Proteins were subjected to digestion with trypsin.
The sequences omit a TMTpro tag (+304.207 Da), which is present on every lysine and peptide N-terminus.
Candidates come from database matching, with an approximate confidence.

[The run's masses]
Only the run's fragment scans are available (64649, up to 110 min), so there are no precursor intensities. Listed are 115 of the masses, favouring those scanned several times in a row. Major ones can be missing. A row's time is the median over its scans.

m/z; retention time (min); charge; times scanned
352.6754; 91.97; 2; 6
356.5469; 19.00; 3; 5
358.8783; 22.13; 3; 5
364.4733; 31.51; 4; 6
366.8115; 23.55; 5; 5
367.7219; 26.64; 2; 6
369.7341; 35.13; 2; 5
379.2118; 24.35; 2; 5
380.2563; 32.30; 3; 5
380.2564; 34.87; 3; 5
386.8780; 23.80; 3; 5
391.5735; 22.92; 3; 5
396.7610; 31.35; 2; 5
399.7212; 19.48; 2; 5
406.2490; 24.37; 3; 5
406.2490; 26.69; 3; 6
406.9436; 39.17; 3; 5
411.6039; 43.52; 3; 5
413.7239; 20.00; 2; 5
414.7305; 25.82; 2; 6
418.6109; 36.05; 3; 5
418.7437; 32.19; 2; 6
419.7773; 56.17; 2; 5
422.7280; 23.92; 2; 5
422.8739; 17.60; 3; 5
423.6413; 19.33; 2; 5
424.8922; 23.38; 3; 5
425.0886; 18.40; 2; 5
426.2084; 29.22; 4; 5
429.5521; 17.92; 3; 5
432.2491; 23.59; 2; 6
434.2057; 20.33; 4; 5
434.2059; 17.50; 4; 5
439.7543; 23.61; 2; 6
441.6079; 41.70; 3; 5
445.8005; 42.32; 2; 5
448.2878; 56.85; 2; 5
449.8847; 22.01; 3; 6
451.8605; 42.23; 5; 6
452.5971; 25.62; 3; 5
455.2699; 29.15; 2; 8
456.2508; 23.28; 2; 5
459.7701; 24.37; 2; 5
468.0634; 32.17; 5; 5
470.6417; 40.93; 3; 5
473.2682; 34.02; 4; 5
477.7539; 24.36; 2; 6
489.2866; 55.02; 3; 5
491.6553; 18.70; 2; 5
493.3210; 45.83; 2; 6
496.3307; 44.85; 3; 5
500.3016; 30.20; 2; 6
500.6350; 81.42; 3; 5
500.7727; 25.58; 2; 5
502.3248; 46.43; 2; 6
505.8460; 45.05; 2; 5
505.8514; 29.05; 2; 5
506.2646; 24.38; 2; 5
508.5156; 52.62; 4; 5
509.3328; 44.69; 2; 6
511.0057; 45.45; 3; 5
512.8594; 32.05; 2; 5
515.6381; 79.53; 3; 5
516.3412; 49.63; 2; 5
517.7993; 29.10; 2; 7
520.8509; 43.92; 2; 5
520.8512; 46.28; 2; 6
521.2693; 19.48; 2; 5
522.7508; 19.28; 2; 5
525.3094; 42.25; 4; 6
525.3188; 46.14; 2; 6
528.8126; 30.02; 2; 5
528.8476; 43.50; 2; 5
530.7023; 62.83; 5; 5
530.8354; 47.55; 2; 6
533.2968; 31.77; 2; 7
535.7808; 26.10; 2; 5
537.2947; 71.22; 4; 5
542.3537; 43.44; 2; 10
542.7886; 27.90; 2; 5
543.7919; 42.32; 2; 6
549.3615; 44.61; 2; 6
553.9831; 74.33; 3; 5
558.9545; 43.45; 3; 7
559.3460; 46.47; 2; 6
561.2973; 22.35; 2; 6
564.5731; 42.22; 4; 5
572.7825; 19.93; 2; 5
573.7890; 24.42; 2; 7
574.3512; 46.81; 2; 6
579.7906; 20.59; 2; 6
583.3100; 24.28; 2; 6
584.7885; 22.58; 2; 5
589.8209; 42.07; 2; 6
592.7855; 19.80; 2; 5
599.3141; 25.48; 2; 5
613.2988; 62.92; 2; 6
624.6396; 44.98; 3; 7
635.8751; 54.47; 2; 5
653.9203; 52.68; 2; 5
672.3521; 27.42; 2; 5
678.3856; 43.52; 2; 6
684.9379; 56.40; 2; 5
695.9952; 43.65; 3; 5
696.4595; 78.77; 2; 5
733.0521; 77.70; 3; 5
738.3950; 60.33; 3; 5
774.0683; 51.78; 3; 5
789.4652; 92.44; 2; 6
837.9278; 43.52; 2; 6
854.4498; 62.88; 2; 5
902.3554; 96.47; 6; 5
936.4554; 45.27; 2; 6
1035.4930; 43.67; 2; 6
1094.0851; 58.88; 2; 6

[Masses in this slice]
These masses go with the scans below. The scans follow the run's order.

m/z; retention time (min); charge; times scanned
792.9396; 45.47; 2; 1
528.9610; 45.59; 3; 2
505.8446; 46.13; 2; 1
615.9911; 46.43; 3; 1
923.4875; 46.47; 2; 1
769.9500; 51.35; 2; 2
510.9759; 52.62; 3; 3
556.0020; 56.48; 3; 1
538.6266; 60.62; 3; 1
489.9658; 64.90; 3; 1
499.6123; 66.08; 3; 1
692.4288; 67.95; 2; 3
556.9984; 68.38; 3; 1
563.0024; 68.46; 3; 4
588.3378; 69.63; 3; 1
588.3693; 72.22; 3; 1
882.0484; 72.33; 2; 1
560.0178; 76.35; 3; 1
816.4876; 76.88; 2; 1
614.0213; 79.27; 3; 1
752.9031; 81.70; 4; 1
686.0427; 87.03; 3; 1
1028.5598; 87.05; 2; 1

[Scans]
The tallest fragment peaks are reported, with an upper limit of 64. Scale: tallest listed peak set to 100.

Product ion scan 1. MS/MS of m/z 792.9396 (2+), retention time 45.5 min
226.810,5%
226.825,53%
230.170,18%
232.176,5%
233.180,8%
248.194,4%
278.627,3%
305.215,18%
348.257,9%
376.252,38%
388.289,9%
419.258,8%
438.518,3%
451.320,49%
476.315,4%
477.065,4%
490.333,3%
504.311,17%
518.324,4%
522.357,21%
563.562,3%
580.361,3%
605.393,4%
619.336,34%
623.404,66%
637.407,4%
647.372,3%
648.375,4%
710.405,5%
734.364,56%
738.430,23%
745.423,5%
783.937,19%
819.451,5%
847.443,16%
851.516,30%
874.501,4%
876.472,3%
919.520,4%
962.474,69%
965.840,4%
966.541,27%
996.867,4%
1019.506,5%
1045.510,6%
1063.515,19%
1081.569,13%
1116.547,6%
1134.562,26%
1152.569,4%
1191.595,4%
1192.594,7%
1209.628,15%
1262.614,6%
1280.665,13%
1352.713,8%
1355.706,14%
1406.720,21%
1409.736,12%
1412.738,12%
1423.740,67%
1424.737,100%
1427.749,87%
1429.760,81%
Best match: AQDDLDTAK (confidence 99%)
Assignments: 451.320 y1; 522.357 y2; 623.404 y3; 738.430 y4; 851.516 y5; 966.541 y6; 1081.569 y7; 1209.628 y8; 376.252 b1; 504.311 b2; 619.336 b3; 734.364 b4; 847.443 b5; 962.474 b6; 1063.515 b7; 1134.562 b8; 605.393 y3-H2O; 1192.594 y8-NH3; 1045.510 b7-H2O; 1116.547 b8-H2O; 348.257 a1; 476.315 a2; 819.451 a5; 783.937 p-H2O++; 305.215 whole tag

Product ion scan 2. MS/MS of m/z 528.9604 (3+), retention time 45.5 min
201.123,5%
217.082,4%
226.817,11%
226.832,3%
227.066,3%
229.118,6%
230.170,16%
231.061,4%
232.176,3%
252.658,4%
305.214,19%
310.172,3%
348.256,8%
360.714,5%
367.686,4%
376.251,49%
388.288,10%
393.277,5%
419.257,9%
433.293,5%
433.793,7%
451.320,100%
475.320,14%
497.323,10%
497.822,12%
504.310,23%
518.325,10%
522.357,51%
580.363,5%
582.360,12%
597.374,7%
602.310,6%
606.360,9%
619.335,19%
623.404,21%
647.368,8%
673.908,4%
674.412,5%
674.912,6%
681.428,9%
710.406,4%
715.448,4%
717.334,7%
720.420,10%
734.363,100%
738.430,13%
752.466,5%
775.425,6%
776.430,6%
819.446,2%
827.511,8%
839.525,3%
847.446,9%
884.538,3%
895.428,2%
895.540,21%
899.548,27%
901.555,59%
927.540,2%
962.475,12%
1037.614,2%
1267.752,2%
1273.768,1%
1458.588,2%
The same neutral mass as scan 1, at another charge and at about the same time. Recurring here: that scan's b3, b4, b5, b6, y1, y2, y3 and y4.
Best match: AQDDLDTAK (confidence 99%)
Assignments: 451.320 y1; 522.357 y2; 623.404 y3; 738.430 y4; 376.251 b1; 504.310 b2; 619.335 b3; 734.363 b4; 847.446 b5; 962.475 b6; 720.420 y4-H2O; 360.714 y4-H2O++; 602.310 b3-NH3; 717.334 b4-NH3; 348.256 a1; 201.123 internal DL-CO; 217.082 internal DT; 229.118 internal DL; 231.061 internal DD; 305.214 whole tag

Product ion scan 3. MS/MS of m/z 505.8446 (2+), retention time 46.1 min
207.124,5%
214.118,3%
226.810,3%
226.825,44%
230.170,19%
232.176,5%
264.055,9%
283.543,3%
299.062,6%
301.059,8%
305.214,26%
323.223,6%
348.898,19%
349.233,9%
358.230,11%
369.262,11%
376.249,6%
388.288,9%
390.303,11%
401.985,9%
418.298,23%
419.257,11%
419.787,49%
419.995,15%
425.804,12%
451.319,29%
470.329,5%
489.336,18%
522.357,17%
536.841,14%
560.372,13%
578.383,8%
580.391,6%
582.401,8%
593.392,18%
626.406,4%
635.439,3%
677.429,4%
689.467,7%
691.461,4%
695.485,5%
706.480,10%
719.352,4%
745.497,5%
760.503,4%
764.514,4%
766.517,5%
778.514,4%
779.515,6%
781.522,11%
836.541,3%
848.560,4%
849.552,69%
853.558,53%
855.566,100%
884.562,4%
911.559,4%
Best match: unidentified

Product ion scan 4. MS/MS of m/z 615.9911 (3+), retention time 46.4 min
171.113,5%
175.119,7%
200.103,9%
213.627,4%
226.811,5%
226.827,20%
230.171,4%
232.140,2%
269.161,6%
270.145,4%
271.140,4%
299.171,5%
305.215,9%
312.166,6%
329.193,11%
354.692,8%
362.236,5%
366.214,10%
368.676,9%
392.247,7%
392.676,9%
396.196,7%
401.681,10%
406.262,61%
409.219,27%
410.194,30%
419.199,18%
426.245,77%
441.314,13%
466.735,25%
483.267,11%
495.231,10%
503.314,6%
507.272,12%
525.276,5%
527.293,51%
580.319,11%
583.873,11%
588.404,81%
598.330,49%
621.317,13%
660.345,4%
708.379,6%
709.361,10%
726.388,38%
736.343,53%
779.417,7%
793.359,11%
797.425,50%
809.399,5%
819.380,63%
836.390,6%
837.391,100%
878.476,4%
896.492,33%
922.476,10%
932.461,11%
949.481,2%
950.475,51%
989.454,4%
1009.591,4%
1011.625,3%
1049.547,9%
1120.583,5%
Best match: SDNDTIVAQATPPGR (confidence 99%)
Assignments: 175.119 y1; 232.140 y2; 329.193 y3; 426.245 y4; 213.627 y4++; 527.293 y5; 598.330 y6; 726.388 y7; 797.425 y8; 896.492 y9; 392.247 b1; 507.272 b2; 621.317 b3; 736.343 b4; 837.391 b5; 950.475 b6; 1049.547 b7; 1120.583 b8; 312.166 y3-NH3; 409.219 y4-NH3; 580.319 y6-H2O; 708.379 y7-H2O; 709.361 y7-NH3; 354.692 y7-H2O++; 779.417 y8-H2O; 878.476 y9-H2O; 819.380 b5-H2O; 932.461 b6-H2O; 809.399 a5; 922.476 a6; 171.113 internal VA; 200.103 internal AQ; 270.145 internal ATP; 271.140 internal AQA; 299.171 internal VAQ; 305.215 whole tag

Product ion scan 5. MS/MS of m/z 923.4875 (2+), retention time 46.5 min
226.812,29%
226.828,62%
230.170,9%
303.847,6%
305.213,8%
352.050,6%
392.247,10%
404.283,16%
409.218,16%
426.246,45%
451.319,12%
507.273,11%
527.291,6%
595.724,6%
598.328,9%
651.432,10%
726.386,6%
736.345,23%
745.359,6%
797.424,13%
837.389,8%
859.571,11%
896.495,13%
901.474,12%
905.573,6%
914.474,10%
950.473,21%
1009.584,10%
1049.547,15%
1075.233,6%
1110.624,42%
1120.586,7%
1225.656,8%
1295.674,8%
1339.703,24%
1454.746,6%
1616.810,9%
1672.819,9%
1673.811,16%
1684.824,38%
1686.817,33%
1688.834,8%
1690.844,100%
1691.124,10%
The same neutral mass as scan 4, at another charge and at about the same time. Recurring here: scan 4's b7, b8, y4, y5, y6, y7, y8 and y9.
Best match: SDNDTIVAQATPPGR (confidence 99%)
Assignments: 426.246 y4; 527.291 y5; 598.328 y6; 726.386 y7; 797.424 y8; 896.495 y9; 1009.584 y10; 1110.624 y11; 1225.656 y12; 1339.703 y13; 1454.746 y14; 392.247 b1; 507.273 b2; 736.345 b4; 837.389 b5; 950.473 b6; 1049.547 b7; 1120.586 b8; 409.218 y4-NH3; 914.474 p-H2O++; 305.213 whole tag

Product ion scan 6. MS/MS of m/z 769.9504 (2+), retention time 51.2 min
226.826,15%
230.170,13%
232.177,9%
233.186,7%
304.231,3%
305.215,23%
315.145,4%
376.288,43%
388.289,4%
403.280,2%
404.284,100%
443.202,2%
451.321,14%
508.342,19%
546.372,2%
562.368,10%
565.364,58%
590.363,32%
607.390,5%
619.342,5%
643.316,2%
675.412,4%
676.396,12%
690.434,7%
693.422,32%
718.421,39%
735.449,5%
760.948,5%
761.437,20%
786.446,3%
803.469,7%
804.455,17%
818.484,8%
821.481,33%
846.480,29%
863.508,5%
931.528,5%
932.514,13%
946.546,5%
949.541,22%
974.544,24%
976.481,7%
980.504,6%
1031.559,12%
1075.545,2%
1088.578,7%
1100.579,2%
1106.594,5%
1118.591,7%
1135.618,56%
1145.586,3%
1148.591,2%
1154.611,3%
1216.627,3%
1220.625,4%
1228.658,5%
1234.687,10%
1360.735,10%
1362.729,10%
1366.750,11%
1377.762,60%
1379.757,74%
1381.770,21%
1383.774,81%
Best match: VWQQQGGK (confidence 99%)
Assignments: 451.321 y1; 508.342 y2; 565.364 y3; 693.422 y4; 821.481 y5; 949.541 y6; 1135.618 y7; 404.284 b1; 590.363 b2; 718.421 b3; 846.480 b4; 974.544 b5; 1031.559 b6; 1088.578 b7; 675.412 y4-H2O; 676.396 y4-NH3; 804.455 y5-NH3; 932.514 y6-NH3; 1118.591 y7-NH3; 376.288 a1; 562.368 a2; 818.484 a4; 946.546 a5; 760.948 p-H2O++; 761.437 p-NH3++; 315.145 internal WQ; 443.202 internal WQQ; 305.215 whole tag

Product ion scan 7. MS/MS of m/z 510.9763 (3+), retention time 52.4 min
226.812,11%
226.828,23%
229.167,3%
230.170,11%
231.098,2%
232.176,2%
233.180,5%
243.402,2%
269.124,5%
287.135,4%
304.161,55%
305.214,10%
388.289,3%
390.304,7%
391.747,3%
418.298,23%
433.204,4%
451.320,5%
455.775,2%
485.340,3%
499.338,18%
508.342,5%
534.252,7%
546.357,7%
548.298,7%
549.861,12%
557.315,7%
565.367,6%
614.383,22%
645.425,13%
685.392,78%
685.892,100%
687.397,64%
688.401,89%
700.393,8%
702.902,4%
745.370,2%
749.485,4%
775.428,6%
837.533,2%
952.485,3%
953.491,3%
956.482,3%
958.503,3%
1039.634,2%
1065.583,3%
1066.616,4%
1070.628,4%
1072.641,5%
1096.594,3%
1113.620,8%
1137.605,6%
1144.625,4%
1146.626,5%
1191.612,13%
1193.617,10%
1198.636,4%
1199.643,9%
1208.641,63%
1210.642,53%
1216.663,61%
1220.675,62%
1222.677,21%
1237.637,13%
Best match: IFKTEER (confidence 99%)
Assignments: 304.161 y2; 433.204 y3; 534.252 y4; 1113.620 y6; 557.315 y6++; 418.298 b1; 565.367 b2; 499.338 b3++; 549.861 b4++; 614.383 b5++; 287.135 y2-NH3; 1096.594 y6-NH3; 390.304 a1; 305.214 whole tag

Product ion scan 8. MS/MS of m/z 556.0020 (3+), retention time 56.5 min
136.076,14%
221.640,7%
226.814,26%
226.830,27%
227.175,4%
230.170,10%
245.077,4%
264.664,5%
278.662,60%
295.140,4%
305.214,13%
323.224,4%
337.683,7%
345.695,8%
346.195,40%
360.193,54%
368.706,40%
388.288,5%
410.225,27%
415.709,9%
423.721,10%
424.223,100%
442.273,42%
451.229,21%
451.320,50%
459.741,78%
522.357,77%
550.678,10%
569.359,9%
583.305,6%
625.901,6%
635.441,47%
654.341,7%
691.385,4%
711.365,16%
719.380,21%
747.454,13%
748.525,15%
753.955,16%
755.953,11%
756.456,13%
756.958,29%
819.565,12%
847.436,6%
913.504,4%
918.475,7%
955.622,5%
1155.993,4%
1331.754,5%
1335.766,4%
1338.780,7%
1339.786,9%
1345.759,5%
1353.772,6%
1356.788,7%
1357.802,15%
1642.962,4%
Best match: HNYQALLAK (confidence 99%)
Assignments: 451.320 y1; 522.357 y2; 635.441 y3; 748.525 y4; 819.565 y5; 442.273 b1; 221.640 b1++; 278.662 b2++; 719.380 b3; 360.193 b3++; 847.436 b4; 424.223 b4++; 918.475 b5; 459.741 b5++; 415.709 b4-NH3++; 451.229 b5-NH3++; 691.385 a3; 227.175 internal LL; 136.076 immonium Y; 305.214 whole tag

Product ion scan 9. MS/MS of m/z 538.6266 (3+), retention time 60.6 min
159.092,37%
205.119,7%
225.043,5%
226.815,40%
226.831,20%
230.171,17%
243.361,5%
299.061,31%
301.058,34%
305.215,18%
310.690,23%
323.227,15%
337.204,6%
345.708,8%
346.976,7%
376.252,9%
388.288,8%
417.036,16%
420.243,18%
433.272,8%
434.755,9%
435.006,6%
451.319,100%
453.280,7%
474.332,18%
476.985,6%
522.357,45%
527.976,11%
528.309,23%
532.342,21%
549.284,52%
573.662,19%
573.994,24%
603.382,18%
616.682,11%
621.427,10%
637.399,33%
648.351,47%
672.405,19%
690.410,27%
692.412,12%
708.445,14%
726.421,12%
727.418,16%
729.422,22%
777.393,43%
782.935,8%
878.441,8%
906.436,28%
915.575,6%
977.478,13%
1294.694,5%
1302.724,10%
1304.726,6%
Best match: DEVEEAWK (confidence 99%)
Assignments: 451.319 y1; 637.399 y2; 420.243 b1; 549.284 b2; 648.351 b3; 777.393 b4; 906.436 b5; 977.478 b6; 310.690 y2-NH3++; 878.441 a5; 159.092 immonium W; 305.215 whole tag

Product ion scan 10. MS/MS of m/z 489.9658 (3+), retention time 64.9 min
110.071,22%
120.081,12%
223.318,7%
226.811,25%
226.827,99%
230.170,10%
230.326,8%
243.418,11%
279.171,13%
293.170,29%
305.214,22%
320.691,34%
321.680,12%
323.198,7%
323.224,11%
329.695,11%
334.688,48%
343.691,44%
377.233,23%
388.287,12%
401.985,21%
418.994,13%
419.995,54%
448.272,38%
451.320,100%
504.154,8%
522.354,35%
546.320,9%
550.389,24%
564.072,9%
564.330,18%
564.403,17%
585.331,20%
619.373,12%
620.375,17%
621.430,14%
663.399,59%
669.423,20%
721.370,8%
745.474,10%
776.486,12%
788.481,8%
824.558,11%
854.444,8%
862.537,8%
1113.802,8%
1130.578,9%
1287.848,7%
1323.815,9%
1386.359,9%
Best match: unidentified

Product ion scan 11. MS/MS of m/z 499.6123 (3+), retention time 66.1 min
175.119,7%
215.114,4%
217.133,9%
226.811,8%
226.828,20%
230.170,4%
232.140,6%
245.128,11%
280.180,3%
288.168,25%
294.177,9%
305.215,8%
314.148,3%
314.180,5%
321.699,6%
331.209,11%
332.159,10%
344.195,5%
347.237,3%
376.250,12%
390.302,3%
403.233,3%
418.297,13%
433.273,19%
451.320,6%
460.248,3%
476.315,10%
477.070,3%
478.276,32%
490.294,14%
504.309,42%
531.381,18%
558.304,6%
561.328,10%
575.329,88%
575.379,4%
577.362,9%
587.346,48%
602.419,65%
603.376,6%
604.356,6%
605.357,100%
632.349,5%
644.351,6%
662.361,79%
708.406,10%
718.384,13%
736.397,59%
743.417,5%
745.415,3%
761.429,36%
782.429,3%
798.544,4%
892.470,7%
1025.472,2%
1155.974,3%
Best match: AGATMVSPFVGR (confidence 99%)
Assignments: 175.119 y1; 232.140 y2; 331.209 y3; 478.276 y4; 575.329 y5; 288.168 y5++; 662.361 y6; 761.429 y7; 892.470 y8; 376.250 b1; 433.273 b2; 504.309 b3; 605.357 b4; 736.397 b5; 215.114 y2-NH3; 314.180 y3-NH3; 558.304 y5-NH3; 644.351 y6-H2O; 743.417 y7-H2O; 587.346 b4-H2O; 718.384 b5-H2O; 476.315 a3; 577.362 a4; 708.406 a5; 217.133 internal PF-CO; 245.128 internal PF; 314.148 internal SPF-H2O; 332.159 internal SPF; 344.195 internal PFV; 305.215 whole tag

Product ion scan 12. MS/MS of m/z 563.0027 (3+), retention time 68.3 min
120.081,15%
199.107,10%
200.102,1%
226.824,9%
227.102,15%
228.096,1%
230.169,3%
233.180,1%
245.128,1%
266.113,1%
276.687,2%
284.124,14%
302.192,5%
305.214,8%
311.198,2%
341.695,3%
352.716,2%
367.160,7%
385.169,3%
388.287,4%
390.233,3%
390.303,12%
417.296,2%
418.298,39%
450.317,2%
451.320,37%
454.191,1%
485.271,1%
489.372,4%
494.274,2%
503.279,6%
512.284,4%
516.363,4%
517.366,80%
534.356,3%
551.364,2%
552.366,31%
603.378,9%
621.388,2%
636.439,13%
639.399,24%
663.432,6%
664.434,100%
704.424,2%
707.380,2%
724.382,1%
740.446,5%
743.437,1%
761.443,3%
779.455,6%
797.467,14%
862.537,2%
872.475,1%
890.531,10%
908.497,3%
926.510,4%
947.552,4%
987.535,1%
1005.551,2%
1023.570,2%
Best match: IVFPEGTSTK (confidence 99%)
Assignments: 451.320 y1; 552.366 y2; 276.687 y2++; 639.399 y3; 740.446 y4; 797.467 y5; 926.510 y6; 1023.570 y7; 512.284 y7++; 418.298 b1; 517.366 b2; 664.434 b3; 890.531 b5; 947.552 b6; 534.356 y2-H2O; 621.388 y3-H2O; 311.198 y3-H2O++; 779.455 y5-H2O; 390.233 y5-H2O++; 908.497 y6-H2O; 1005.551 y7-H2O; 503.279 y7-H2O++; 390.303 a1; 489.372 a2; 636.439 a3; 862.537 a5; 199.107 internal PE-CO; 227.102 internal PE; 245.128 internal FP; 266.113 internal PEG-H2O; 284.124 internal PEG; 385.169 internal PEGT; 120.081 immonium F; 305.214 whole tag

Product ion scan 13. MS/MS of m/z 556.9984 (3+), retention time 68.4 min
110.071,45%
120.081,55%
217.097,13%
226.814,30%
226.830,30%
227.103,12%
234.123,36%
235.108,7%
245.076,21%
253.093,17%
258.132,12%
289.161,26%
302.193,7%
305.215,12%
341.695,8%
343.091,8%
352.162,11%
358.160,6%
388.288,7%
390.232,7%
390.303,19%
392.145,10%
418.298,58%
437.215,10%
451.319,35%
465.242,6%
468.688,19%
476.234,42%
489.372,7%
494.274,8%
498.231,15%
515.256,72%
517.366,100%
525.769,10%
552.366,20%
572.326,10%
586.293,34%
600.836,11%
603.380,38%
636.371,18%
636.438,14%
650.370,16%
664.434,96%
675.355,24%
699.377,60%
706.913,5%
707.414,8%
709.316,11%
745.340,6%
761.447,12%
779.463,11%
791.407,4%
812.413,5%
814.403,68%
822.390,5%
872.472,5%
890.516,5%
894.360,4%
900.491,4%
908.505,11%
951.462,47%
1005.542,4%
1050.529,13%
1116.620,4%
Relative to scan 12, the neutral mass is about 18.01 Da lighter. Recurring here: that scan's b1, b2, b3, y1 and y2. Moved by the same mass: that scan's y5 to 779.463, y6 to 908.505.
Best match: IVFPEGTS[Dehydrated]TK (confidence 60%); or IVFPEGT[Dehydrated]STK (confidence 30%)
Assignments (top candidate): 451.319 y1; 552.366 y2; 779.463 y5; 390.232 y5++; 908.505 y6; 418.298 b1; 517.366 b2; 664.434 b3; 603.380 y3-H2O; 302.193 y3-H2O++; 761.447 y5-H2O; 494.274 y7-H2O++; 390.303 a1; 489.372 a2; 636.438 a3; 120.081 immonium F; 305.215 whole tag

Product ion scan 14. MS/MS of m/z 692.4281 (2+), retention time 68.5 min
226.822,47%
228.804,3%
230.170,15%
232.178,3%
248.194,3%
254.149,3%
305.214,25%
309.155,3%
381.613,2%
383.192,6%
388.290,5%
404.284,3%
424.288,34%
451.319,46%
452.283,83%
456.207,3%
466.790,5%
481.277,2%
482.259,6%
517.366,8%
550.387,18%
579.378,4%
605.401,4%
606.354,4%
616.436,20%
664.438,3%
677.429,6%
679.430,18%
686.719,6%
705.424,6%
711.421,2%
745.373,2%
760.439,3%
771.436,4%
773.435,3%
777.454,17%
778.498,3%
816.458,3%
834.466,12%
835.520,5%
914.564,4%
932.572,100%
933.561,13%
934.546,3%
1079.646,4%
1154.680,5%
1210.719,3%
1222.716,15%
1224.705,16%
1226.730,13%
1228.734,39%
Best match: FPGVEVK (confidence 99%)
Assignments: 451.319 y1; 550.387 y2; 679.430 y3; 778.498 y4; 835.520 y5; 932.572 y6; 466.790 y6++; 452.283 b1; 606.354 b3; 705.424 b4; 834.466 b5; 914.564 y6-H2O; 816.458 b5-H2O; 424.288 a1; 677.429 a4; 254.149 internal PGV; 383.192 internal PGVE; 482.259 internal PGVEV; 305.214 whole tag

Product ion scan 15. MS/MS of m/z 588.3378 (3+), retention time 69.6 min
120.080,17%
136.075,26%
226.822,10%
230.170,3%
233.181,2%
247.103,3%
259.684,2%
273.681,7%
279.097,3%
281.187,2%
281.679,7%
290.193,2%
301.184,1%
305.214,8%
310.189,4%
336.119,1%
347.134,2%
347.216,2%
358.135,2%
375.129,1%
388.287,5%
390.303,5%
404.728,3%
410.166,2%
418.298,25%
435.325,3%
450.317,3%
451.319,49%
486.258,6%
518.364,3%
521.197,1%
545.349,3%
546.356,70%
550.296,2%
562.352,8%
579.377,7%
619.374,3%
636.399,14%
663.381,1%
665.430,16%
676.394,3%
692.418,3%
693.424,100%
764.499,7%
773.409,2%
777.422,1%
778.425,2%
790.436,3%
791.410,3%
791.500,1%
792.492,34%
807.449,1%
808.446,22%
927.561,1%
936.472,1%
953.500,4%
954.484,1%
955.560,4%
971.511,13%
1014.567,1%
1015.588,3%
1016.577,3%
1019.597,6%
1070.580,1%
Best match: LQFVYN[Deamidated]GGQK (confidence 60%); or anything else (confidence 40%)
Assignments: 451.319 y1; 579.377 y2; 290.193 y2++; 636.399 y3; 347.216 y4++; 808.446 y5; 404.728 y5++; 971.511 y6; 486.258 y6++; 418.298 b1; 546.356 b2; 693.424 b3; 792.492 b4; 955.560 b5; 1070.580 b6; 562.352 y2-NH3; 281.679 y2-NH3++; 619.374 y3-NH3; 310.189 y3-NH3++; 954.484 y6-NH3; 676.394 b3-NH3; 390.303 a1; 518.364 a2; 665.430 a3; 764.499 a4; 927.561 a5; 279.097 internal YN[Deamidated]; 336.119 internal YN[Deamidated]G; 358.135 internal N[Deamidated]GGQ; 120.080 immonium F; 136.075 immonium Y; 305.214 whole tag

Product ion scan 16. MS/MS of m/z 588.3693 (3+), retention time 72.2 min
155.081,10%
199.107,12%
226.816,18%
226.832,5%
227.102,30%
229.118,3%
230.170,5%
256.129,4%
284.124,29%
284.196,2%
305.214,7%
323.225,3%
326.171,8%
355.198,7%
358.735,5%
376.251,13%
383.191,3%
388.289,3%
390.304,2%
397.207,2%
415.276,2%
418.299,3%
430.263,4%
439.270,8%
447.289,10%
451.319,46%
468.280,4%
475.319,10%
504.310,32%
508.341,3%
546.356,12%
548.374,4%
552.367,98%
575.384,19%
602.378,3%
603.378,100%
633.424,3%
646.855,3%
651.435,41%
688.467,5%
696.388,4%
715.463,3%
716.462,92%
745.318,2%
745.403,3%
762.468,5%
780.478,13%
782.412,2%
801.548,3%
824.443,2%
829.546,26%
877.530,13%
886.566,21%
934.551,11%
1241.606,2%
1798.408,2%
Best match: AAGVLLGPEVTK (confidence 99%)
Assignments: 451.319 y1; 552.367 y2; 651.435 y3; 780.478 y4; 877.530 y5; 439.270 y5++; 934.551 y6; 376.251 b1; 447.289 b2; 504.310 b3; 603.378 b4; 716.462 b5; 829.546 b6; 886.566 b7; 633.424 y3-H2O; 762.468 y4-H2O; 430.263 y5-H2O++; 575.384 a4; 688.467 a5; 801.548 a6; 155.081 internal GP; 199.107 internal PE-CO; 227.102 internal PE; 229.118 internal EV; 284.124 internal GPE; 284.196 internal LLG; 326.171 internal PEV; 383.191 internal GPEV; 397.207 internal LGPE; 305.214 whole tag

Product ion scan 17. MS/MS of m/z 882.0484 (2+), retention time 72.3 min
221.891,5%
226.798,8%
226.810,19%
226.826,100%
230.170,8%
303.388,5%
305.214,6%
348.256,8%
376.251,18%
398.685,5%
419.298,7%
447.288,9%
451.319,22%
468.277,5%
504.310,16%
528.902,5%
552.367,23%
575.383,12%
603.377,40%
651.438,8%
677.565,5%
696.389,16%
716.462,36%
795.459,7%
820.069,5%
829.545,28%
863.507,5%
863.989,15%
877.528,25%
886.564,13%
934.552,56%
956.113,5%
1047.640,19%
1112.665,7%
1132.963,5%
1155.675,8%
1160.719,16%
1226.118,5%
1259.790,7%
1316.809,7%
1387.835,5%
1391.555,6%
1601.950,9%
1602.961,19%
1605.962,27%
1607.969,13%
The same neutral mass as scan 16, in a different charge state and at about the same time. The peaks in common include that scan's b5, b6, b7, y1, y2, y3, y5 and y6.
Best match: AAGVLLGPEVTK (confidence 99%)
Assignments: 451.319 y1; 552.367 y2; 651.438 y3; 877.528 y5; 934.552 y6; 1047.640 y7; 1160.719 y8; 1259.790 y9; 1316.809 y10; 1387.835 y11; 376.251 b1; 447.288 b2; 504.310 b3; 603.377 b4; 716.462 b5; 829.545 b6; 886.564 b7; 1112.665 b9; 348.256 a1; 419.298 a2; 575.383 a4; 305.214 whole tag

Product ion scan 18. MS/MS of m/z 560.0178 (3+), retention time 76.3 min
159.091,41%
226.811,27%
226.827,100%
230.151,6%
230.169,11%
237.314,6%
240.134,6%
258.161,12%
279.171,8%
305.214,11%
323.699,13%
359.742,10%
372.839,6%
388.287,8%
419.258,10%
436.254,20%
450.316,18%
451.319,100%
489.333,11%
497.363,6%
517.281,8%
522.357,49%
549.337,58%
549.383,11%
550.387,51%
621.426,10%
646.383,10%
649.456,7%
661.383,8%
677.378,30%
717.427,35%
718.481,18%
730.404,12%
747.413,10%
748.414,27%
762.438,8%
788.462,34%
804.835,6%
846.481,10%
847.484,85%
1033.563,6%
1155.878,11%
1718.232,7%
Best match: DLSGIGIPVAK (confidence 99%)
Assignments: 451.319 y1; 522.357 y2; 621.426 y3; 718.481 y4; 359.742 y4++; 677.378 b4; 847.484 b6; 305.214 whole tag

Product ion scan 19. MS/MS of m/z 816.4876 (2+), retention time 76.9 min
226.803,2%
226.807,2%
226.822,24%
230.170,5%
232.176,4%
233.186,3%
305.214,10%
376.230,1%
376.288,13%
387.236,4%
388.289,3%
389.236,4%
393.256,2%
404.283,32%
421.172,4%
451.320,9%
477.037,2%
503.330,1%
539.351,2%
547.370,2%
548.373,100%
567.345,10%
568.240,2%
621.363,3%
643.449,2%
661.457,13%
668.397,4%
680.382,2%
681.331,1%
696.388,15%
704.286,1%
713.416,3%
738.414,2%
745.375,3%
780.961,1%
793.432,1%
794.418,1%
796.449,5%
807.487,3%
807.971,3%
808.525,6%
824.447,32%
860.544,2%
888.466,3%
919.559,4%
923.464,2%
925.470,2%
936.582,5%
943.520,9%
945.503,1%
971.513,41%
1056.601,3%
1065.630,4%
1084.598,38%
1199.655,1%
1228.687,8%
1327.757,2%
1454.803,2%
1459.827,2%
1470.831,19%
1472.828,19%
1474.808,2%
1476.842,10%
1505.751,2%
Best match: VYEQFLPK (confidence 99%)
Assignments: 451.320 y1; 548.373 y2; 661.457 y3; 808.525 y4; 936.582 y5; 1065.630 y6; 1228.687 y7; 404.283 b1; 567.345 b2; 696.388 b3; 824.447 b4; 971.513 b5; 1084.598 b6; 643.449 y3-H2O; 919.559 y5-NH3; 376.288 a1; 539.351 a2; 668.397 a3; 796.449 a4; 943.520 a5; 1056.601 a6; 807.487 p-H2O++; 807.971 p-NH3++; 421.172 internal YEQ; 568.240 internal YEQF; 305.214 whole tag

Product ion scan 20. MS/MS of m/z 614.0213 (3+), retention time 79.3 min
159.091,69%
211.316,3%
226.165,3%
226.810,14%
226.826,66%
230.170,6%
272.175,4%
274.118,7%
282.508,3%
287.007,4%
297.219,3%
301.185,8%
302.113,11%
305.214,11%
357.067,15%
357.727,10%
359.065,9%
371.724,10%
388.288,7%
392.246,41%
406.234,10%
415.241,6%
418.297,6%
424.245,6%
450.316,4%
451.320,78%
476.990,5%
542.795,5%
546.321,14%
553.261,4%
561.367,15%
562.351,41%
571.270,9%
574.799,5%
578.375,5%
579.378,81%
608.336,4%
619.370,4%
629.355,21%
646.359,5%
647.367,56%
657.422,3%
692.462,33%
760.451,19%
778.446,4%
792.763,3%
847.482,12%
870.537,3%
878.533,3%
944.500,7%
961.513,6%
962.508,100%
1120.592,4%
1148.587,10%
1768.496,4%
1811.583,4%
Best match: SPGTLSDWLQK (confidence 99%)
Assignments: 451.320 y1; 226.165 y1++; 579.378 y2; 692.462 y3; 878.533 y4; 392.246 b1; 546.321 b3; 647.367 b4; 760.451 b5; 847.482 b6; 962.508 b7; 1148.587 b8; 561.367 y2-H2O; 562.351 y2-NH3; 629.355 b4-H2O; 944.500 b7-H2O; 619.370 a4; 1120.592 a8; 274.118 internal DW-CO; 302.113 internal DW; 571.270 internal PGTLSD; 159.091 immonium W; 305.214 whole tag

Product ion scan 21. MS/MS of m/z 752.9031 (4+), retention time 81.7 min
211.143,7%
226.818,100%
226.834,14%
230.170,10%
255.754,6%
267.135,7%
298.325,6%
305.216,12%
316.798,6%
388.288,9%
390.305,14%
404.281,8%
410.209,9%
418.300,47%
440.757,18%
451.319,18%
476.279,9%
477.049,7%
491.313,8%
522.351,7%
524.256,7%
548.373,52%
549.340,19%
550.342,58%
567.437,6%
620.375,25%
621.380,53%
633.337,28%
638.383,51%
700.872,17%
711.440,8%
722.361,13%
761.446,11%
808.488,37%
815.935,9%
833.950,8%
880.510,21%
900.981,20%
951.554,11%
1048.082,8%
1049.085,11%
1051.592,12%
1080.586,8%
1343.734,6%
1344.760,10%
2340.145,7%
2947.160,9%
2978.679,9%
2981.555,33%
Best match: VSFIEAEQGLMVGHNFHPYPK (confidence 99%)
Assignments: 451.319 y1; 548.373 y2; 711.440 y3; 808.488 y4; 1343.734 y8; 700.872 y9++; 815.935 y11++; 900.981 y13++; 404.281 b1; 491.313 b2; 638.383 b3; 880.510 b5; 951.554 b6; 1080.586 b7; 620.375 b3-H2O; 305.216 whole tag

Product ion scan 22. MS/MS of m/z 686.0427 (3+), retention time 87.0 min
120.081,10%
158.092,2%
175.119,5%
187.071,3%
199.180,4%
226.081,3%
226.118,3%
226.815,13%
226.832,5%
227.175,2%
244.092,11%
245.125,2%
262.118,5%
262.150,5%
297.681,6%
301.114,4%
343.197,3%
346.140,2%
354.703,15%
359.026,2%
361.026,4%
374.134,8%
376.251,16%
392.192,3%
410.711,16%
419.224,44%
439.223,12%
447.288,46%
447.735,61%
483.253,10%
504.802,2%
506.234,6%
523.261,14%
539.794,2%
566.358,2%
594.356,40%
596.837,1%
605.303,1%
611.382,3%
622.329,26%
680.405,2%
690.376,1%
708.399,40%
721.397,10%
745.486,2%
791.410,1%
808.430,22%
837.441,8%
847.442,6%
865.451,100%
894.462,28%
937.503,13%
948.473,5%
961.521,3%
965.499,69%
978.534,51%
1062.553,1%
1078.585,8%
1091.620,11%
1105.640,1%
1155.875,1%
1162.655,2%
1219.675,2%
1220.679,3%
Best match: AAFNEGAILGSVVNFSR (confidence 99%)
Assignments: 175.119 y1; 262.150 y2; 523.261 y4; 622.329 y5; 721.397 y6; 808.430 y7; 865.451 y8; 978.534 y9; 1091.620 y10; 1162.655 y11; 1219.675 y12; 376.251 b1; 447.288 b2; 594.356 b3; 708.399 b4; 837.441 b5; 894.462 b6; 965.499 b7; 1078.585 b8; 158.092 y1-NH3; 245.125 y2-NH3; 392.192 y3-NH3; 506.234 y4-NH3; 605.303 y5-NH3; 791.410 y7-NH3; 847.442 y8-H2O; 948.473 b7-NH3; 566.358 a3; 680.405 a4; 937.503 a7; 187.071 internal EG; 199.180 internal IL-CO; 226.081 internal NE-H2O; 227.175 internal IL; 244.092 internal NE; 262.118 internal FN; 301.114 internal NEG; 343.197 internal GSVV; 120.081 immonium F

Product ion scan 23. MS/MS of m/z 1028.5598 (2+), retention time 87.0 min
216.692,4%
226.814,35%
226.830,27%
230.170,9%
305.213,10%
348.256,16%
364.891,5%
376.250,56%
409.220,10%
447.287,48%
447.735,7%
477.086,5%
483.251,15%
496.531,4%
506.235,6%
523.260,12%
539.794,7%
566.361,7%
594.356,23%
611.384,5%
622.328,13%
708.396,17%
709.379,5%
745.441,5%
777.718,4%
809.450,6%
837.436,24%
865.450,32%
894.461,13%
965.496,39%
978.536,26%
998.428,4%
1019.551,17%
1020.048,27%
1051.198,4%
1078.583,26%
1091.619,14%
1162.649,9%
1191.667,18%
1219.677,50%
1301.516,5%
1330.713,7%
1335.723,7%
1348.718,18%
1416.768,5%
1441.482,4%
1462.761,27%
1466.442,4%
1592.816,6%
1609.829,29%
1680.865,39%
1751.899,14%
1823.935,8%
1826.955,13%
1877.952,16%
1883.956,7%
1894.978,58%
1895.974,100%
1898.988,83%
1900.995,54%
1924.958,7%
Same neutral mass as scan 22, at another charge and at about the same time. Shared peaks include scan 22's b8, y4, y5, y8, y9, y10, y11 and y12.
Best match: AAFNEGAILGSVVNFSR (confidence 99%)
Assignments: 409.220 y3; 523.260 y4; 622.328 y5; 865.450 y8; 978.536 y9; 1091.619 y10; 1162.649 y11; 1219.677 y12; 1348.718 y13; 1462.761 y14; 1609.829 y15; 1680.865 y16; 376.250 b1; 447.287 b2; 594.356 b3; 708.396 b4; 837.436 b5; 894.461 b6; 965.496 b7; 1078.583 b8; 1191.667 b9; 1335.723 b11; 506.235 y4-NH3; 1330.713 y13-H2O; 1592.816 y15-NH3; 1416.768 b12-H2O; 348.256 a1; 566.361 a3; 809.450 a5; 1019.551 p-H2O++; 1020.048 p-NH3++; 305.213 whole tag

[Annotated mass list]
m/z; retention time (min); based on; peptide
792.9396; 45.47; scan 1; AQDDLDTAK
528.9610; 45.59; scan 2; AQDDLDTAK
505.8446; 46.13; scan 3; unlabelled
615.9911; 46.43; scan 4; SDNDTIVAQATPPGR
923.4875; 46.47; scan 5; SDNDTIVAQATPPGR
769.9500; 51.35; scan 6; VWQQQGGK
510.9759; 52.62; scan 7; IFKTEER
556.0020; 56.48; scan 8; HNYQALLAK
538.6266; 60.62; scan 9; DEVEEAWK
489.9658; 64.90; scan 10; unlabelled
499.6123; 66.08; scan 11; AGATMVSPFVGR
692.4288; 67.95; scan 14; FPGVEVK
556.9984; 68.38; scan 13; IVFPEGTS[Dehydrated]TK (site uncertain)
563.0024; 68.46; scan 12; IVFPEGTSTK
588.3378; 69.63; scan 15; LQFVYN[Deamidated]GGQK (uncertain)
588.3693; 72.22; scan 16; AAGVLLGPEVTK
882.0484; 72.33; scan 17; AAGVLLGPEVTK
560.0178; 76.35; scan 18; DLSGIGIPVAK
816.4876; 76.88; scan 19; VYEQFLPK
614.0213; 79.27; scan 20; SPGTLSDWLQK
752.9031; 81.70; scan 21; VSFIEAEQGLMVGHNFHPYPK
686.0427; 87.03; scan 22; AAFNEGAILGSVVNFSR
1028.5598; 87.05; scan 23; AAFNEGAILGSVVNFSR